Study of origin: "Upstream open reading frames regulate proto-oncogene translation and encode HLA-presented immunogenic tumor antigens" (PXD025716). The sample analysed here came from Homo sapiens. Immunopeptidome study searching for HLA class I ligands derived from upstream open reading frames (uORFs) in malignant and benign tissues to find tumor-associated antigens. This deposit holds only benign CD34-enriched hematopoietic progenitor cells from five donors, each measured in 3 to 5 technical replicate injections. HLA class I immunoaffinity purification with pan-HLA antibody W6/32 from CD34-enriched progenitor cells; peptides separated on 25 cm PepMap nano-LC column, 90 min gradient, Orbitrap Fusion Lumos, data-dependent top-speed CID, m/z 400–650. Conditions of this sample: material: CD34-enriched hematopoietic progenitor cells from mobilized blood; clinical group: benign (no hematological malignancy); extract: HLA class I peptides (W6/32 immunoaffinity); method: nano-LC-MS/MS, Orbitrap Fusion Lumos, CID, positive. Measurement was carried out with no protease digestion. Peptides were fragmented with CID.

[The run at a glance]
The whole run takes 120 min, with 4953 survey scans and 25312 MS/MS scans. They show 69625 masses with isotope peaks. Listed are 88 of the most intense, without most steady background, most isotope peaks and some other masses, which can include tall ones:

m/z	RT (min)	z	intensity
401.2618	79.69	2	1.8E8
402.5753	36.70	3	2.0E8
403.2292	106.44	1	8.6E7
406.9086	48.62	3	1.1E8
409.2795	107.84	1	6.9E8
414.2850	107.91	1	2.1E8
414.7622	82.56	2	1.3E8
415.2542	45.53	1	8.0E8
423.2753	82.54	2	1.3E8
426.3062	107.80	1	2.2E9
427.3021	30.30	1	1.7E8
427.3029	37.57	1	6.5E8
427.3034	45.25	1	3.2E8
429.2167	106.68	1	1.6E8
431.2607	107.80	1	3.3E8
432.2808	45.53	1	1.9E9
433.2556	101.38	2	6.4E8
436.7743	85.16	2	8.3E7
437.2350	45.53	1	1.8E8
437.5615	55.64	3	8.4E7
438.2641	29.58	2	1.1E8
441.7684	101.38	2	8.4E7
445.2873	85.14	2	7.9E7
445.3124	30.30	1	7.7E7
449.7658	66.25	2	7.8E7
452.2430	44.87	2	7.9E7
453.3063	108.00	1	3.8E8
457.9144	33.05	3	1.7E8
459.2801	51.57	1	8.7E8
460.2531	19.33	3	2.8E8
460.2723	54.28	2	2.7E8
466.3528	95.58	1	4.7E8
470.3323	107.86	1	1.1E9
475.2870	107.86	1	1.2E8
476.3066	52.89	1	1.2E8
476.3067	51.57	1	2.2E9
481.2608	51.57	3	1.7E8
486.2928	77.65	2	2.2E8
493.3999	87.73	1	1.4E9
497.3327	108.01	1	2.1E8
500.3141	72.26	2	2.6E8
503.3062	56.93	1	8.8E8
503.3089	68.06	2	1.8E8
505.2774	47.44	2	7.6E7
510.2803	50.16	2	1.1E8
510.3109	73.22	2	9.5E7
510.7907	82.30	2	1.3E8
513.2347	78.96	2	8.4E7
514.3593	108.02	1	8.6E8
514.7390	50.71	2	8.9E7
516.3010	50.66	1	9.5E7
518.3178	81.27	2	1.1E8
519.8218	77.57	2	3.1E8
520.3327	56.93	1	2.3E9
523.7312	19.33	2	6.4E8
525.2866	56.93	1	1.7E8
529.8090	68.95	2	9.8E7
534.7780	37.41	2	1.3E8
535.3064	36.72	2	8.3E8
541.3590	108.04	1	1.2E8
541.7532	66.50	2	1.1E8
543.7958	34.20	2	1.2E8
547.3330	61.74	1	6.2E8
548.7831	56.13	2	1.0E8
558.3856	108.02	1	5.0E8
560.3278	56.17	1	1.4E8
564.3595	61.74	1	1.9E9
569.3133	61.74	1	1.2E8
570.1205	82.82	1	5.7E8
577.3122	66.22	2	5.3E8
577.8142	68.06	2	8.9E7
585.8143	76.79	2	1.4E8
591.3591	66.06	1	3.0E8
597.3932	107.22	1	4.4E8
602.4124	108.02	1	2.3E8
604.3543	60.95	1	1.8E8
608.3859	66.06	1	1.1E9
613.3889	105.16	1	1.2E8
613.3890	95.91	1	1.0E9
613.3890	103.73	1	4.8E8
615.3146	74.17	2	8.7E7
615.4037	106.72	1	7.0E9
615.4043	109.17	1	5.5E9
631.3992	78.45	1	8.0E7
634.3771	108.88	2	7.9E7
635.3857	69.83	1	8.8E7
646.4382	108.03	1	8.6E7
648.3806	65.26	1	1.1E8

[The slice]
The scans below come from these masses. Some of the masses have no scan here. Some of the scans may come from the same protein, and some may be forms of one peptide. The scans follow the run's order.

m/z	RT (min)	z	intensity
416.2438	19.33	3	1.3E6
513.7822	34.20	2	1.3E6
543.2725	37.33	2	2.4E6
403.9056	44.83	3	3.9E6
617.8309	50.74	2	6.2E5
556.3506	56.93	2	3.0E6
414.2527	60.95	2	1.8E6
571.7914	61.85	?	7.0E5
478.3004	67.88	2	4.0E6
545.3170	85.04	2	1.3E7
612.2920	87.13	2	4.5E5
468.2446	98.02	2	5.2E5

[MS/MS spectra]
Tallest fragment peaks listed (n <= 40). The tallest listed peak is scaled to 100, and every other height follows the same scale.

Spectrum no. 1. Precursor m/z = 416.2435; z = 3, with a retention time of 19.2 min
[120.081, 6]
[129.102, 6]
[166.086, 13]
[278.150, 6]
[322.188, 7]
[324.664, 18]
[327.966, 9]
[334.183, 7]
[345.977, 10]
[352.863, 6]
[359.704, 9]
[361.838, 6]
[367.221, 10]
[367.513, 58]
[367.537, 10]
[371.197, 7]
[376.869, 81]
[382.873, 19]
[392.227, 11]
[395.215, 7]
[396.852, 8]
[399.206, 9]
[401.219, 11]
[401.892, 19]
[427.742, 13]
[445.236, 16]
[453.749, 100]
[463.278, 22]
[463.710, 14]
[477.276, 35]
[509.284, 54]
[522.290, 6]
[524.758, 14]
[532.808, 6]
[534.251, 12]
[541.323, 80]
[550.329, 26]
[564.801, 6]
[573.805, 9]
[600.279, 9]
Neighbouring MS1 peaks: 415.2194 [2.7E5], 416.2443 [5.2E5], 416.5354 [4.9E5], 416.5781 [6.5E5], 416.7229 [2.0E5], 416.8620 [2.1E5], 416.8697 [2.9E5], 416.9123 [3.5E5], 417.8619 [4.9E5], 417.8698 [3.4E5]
Identified fragments:
immonium F 120.081
y1 166.086
b6^2 427.742
b7^2 477.276
b8-NH3^2 532.808
b8^2 541.323
Likeliest peptide: RRLHQYVKF (prob. 0.90)
Source protein: Nuclear pore complex protein Nup214 (NUP214, P35658)

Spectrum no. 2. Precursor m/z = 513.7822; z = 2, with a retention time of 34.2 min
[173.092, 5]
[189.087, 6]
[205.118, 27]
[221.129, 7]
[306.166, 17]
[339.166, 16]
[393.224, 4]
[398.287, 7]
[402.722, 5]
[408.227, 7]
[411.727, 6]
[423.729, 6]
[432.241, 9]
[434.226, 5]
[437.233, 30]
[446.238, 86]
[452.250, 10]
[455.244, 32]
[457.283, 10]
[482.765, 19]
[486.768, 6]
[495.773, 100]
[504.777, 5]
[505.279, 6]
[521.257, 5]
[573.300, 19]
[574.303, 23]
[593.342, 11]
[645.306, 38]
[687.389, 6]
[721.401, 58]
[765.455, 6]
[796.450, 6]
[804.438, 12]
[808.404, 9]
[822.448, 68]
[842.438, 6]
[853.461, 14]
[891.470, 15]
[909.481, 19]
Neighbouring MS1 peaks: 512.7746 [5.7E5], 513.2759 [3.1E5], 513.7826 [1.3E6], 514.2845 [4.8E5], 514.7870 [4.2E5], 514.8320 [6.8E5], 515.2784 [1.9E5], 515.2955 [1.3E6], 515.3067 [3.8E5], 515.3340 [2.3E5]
Identified fragments:
int(AT) 173.092
int(TS) 189.087
y2 205.118
y3 306.166
b4 393.224
b9-H2O^2 402.722
b9^2 411.727
y5 434.226
b10-H2O^2 446.238
b10^2 455.244
parent-H2O^2 504.777
parent-H2O^2 13C 505.279
y6 521.257
b6 593.342
b8 721.401
b9-H2O 804.438
b9 822.448
y9 842.438
b10-H2O 891.470
b10 909.481
Likeliest peptide: ALAHISGATSV (prob. 0.99)
Source protein: Nucleolar RNA helicase 2 (DDX21, Q9NR30)

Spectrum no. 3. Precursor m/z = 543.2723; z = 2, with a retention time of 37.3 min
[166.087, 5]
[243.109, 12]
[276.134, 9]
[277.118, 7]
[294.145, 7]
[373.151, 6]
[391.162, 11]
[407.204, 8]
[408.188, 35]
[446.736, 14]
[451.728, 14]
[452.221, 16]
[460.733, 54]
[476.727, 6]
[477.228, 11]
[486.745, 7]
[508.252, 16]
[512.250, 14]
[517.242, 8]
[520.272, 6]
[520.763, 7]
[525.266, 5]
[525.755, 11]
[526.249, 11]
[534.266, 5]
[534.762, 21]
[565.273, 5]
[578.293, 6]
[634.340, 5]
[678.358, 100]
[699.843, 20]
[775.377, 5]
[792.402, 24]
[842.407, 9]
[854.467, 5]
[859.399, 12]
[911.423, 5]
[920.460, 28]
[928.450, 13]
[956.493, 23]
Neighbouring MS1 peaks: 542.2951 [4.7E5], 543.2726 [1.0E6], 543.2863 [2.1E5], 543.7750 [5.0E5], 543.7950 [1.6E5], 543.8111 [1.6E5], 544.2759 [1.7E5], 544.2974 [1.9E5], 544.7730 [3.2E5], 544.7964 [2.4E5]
Identified fragments:
y1 166.087
int(NQ) 243.109
y2-H2O 276.134
y2-NH3 277.118
y2 294.145
y3-NH3 391.162
b3 407.204
y3 408.188
b8-H2O^2 451.728
b8-NH3^2 452.221
b8^2 460.733
b4 508.252
parent-H2O^2 534.266
parent-NH3^2 534.762
b5 565.273
y5 578.293
b6 678.358
b7-NH3 775.377
b7 792.402
y7 842.407
b8 920.460
Likeliest peptide: SRYTGINQF (prob. 0.99)
Source protein: DNA polymerase theta (POLQ, O75417)

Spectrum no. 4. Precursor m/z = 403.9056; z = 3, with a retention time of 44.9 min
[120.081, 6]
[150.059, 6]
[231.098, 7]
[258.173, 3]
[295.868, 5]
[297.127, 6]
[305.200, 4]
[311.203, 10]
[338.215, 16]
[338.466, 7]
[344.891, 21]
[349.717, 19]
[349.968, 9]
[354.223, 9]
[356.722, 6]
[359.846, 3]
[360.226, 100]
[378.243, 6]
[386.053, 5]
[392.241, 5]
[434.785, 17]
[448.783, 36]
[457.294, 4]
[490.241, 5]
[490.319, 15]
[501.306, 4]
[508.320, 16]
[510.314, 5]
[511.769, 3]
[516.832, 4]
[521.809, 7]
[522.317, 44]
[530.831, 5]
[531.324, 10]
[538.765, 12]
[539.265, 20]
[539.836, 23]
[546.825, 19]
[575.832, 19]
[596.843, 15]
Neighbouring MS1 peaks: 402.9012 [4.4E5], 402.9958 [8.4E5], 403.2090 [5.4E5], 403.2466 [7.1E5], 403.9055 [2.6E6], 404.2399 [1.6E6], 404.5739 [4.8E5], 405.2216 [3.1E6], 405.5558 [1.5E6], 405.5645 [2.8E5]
Identified fragments:
immonium F 120.081
y1 150.059
y2 297.127
b5-NH3^2 356.722
b6-NH3^2 392.241
b7-NH3^2 448.783
b7^2 457.294
b8-NH3^2 522.317
b8^2 530.831
Likeliest peptide: RRLFRAIFM (prob. 0.90)
Source protein: MAD2L1-binding protein (MAD2L1BP, Q15013)

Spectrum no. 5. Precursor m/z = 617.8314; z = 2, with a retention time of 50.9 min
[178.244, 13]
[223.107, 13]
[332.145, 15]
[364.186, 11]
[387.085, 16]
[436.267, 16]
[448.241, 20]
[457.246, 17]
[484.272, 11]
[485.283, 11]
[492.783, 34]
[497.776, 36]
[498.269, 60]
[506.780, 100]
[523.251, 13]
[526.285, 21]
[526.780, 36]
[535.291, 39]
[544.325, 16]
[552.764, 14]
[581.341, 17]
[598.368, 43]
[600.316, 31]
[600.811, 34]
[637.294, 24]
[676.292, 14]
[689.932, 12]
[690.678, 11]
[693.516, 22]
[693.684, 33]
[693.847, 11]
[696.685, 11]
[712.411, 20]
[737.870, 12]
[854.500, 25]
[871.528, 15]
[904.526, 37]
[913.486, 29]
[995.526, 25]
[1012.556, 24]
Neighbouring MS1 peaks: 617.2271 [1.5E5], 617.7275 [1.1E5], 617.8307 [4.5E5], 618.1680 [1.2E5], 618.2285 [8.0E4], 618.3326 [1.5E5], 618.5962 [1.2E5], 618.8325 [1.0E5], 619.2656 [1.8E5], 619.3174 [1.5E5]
Identified fragments:
y2 223.107
b8-H2O^2 448.241
b8^2 457.246
b4 485.283
b9-H2O^2 497.776
b9-NH3^2 498.269
b9^2 506.780
y5 523.251
b10-H2O^2 526.285
b10-NH3^2 526.780
b10^2 535.291
b5-NH3 581.341
b5 598.368
y6 637.294
b6 712.411
b8 913.486
b9-NH3 995.526
b9 1012.556
Likeliest peptide: QRSLINSNVGF (prob. 0.99)
Source protein: Nucleolar RNA helicase 2 (DDX21, Q9NR30)

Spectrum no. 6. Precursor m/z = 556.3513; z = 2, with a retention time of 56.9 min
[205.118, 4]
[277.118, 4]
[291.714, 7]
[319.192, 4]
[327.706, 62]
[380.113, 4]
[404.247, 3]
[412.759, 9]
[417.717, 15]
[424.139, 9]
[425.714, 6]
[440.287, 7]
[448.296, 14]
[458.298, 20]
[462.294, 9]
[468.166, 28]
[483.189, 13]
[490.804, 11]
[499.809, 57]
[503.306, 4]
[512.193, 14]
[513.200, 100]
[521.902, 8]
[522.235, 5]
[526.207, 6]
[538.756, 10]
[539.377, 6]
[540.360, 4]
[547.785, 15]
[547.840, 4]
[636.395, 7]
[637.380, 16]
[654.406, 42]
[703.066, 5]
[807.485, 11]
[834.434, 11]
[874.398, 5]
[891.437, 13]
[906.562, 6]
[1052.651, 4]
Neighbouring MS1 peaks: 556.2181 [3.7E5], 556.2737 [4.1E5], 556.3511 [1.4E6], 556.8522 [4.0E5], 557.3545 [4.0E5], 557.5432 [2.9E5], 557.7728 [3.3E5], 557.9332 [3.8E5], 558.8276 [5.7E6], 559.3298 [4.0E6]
Identified fragments:
b5-NH3^2 319.192
b5^2 327.706
b7-NH3^2 404.247
b7^2 412.759
y5 458.298
b8^2 462.294
b9^2 490.804
b4 539.377
parent-NH3^2 547.840
b5-H2O 636.395
b5-NH3 637.380
b5 654.406
b7-NH3 807.485
Likeliest peptide: RRLIDLGVGL (prob. 0.99)
Source protein: Lysine-specific demethylase 5B (KDM5B, Q9UGL1)

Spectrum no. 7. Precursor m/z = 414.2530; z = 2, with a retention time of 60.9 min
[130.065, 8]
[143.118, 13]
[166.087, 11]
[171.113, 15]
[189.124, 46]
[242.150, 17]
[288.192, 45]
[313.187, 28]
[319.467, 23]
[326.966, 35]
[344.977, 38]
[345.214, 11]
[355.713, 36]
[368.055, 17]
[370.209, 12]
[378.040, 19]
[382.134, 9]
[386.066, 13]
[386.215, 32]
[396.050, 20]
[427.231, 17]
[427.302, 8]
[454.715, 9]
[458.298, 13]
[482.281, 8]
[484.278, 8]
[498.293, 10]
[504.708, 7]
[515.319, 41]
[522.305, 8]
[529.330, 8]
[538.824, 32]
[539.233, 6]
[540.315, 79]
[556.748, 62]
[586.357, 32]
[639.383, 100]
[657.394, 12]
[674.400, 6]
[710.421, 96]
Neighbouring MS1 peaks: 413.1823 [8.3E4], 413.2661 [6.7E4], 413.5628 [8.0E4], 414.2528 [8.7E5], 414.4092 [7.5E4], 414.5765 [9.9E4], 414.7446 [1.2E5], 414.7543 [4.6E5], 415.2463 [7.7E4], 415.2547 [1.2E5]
Identified fragments:
a2 143.118
b2 171.113
y2 189.124
b3 242.150
y3 288.192
b4 313.187
b5 370.209
b6 427.231
y5 458.298
y6 515.319
b7-H2O 522.305
b7 540.315
y7 586.357
b8 639.383
y8 657.394
b9 710.421
Likeliest peptide: GLAAGGIVAV (prob. 0.99)
Source protein: Myocardin-related transcription factor B (MRTFB, Q9ULH7)

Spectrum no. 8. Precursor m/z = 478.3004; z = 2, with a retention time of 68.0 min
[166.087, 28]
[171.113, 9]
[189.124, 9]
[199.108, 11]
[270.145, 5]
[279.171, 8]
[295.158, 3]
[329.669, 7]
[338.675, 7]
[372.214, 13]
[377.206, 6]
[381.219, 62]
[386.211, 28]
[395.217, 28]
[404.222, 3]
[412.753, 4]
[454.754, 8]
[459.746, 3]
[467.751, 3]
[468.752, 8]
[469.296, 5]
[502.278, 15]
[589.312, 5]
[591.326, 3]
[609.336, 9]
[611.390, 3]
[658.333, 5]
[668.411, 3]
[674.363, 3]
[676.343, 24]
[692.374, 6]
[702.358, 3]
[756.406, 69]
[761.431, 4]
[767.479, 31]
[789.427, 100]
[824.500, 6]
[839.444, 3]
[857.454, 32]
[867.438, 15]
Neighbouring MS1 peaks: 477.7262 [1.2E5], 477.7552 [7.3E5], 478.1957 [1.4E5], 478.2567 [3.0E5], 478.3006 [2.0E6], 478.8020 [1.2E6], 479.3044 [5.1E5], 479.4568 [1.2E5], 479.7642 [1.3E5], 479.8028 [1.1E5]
Identified fragments:
y2-H2O 171.113
y2 189.124
b8^2 412.753
parent-H2O^2 469.296
b5 611.390
b6 668.411
b7 767.479
b8 824.500
Likeliest peptide: RLIDLGVGL (prob. 0.90)
Source protein: Lysine-specific demethylase 5B (KDM5B, Q9UGL1)
Likely also present: PTFRSSLF (2+, m/z 477.76): y1 166.087, b2 199.108, y2 279.171, b4 502.278, b5 589.312, y5 609.336, b6 676.343, y6 756.406, b7 789.427, y7 857.454

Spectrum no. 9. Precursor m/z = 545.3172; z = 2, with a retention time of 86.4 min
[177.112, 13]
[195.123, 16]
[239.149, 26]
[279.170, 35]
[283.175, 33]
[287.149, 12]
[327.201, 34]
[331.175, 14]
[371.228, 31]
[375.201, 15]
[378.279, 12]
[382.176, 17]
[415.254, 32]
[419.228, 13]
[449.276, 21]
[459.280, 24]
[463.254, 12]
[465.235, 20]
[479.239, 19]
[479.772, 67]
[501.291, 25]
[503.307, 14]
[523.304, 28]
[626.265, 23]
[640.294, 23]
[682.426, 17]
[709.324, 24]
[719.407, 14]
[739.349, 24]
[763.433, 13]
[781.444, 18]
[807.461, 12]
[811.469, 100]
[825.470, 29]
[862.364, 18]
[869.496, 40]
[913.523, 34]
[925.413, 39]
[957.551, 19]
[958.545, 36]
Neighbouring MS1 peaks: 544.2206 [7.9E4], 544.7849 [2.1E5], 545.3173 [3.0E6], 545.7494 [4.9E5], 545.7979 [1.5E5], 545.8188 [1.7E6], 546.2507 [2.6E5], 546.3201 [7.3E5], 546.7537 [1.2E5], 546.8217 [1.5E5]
Identified fragments:
y2 279.170
b8^2 479.772
b6 682.426
b7 811.469
b8 958.545
Likeliest peptide: LARDLLEFL (prob. 0.35) or RLLDALEFL (prob. 0.25) or anything else (prob. 0.40)
More than one peptide fits the precursor and some of the fragments.

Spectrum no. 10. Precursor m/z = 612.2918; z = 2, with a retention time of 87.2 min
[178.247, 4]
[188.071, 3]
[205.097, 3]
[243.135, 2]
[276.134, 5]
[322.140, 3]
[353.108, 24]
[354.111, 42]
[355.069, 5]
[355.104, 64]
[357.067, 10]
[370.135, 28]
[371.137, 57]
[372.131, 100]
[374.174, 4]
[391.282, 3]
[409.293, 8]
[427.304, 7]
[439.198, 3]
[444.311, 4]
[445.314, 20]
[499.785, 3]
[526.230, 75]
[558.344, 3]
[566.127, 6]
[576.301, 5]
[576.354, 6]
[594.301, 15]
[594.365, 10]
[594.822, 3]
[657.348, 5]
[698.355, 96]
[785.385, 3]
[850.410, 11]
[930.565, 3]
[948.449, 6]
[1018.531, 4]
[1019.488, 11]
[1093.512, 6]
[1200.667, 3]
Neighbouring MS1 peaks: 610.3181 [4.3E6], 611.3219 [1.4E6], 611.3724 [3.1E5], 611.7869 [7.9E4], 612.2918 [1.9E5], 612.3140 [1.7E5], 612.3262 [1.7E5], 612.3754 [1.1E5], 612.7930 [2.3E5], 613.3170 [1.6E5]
Identified fragments:
y1 205.097
b2 243.135
y2 276.134
int(SYA) 322.140
b3 374.174
y3 439.198
y4 526.230
b6 698.355
b7 785.385
y7 850.410
b8 948.449
b9 1019.488
Likeliest peptide: IEMPNISYAW (prob. 0.99)
Source protein: Nucleolar RNA helicase 2 (DDX21, Q9NR30)

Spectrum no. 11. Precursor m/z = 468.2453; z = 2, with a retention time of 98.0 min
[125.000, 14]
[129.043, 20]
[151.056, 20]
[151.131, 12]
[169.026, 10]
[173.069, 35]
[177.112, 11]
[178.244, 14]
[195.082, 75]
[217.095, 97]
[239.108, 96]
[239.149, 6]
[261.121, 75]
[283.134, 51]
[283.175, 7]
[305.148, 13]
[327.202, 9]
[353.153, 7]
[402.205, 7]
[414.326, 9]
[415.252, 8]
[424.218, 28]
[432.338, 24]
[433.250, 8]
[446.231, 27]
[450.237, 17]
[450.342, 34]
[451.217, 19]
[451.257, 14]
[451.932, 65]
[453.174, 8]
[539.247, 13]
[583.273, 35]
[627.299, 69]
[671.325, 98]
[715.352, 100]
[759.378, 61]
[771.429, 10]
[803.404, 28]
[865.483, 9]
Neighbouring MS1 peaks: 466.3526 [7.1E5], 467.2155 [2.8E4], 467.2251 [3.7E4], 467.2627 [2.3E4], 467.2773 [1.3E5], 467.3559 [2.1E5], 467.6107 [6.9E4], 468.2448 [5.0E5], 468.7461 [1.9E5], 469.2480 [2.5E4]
Identified fragments:
b3 327.202
y4 451.217
b7 671.325
Likeliest peptide: VLNTGADVF (prob. 0.90)
Source protein: DNA polymerase theta (POLQ, O75417)

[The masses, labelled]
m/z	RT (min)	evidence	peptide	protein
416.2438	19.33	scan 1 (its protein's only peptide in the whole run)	RRLHQYVKF	NUP214 (rests on one peptide)
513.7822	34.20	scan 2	ALAHISGATSV	DDX21
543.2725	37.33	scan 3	SRYTGINQF	POLQ
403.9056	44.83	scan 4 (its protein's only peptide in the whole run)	RRLFRAIFM	MAD2L1BP (rests on one peptide)
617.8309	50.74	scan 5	QRSLINSNVGF	DDX21
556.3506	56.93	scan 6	RRLIDLGVGL	KDM5B
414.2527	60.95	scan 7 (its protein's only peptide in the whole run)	GLAAGGIVAV	MRTFB (rests on one peptide)
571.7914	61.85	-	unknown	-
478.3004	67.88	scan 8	RLIDLGVGL	KDM5B
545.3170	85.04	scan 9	LARDLLEFL (only a guess)	-
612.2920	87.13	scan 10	IEMPNISYAW	DDX21
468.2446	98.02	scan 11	VLNTGADVF	POLQ

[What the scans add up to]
- Scans 2, 5 and 10: 3 peptides of Nucleolar RNA helicase 2 (DDX21, Q9NR30). These scans cover residues 614-624, 626-636 and 645-654 of its 783 residues.
- Scans 3 and 11: 2 peptides of DNA polymerase theta (POLQ, O75417). These scans cover residues 2351-2359 and 2418-2426 of its 2590 residues.
- Scans 6 and 8: 2 peptides of Lysine-specific demethylase 5B (KDM5B, Q9UGL1). These scans cover residues 939-948 of its 1544 residues.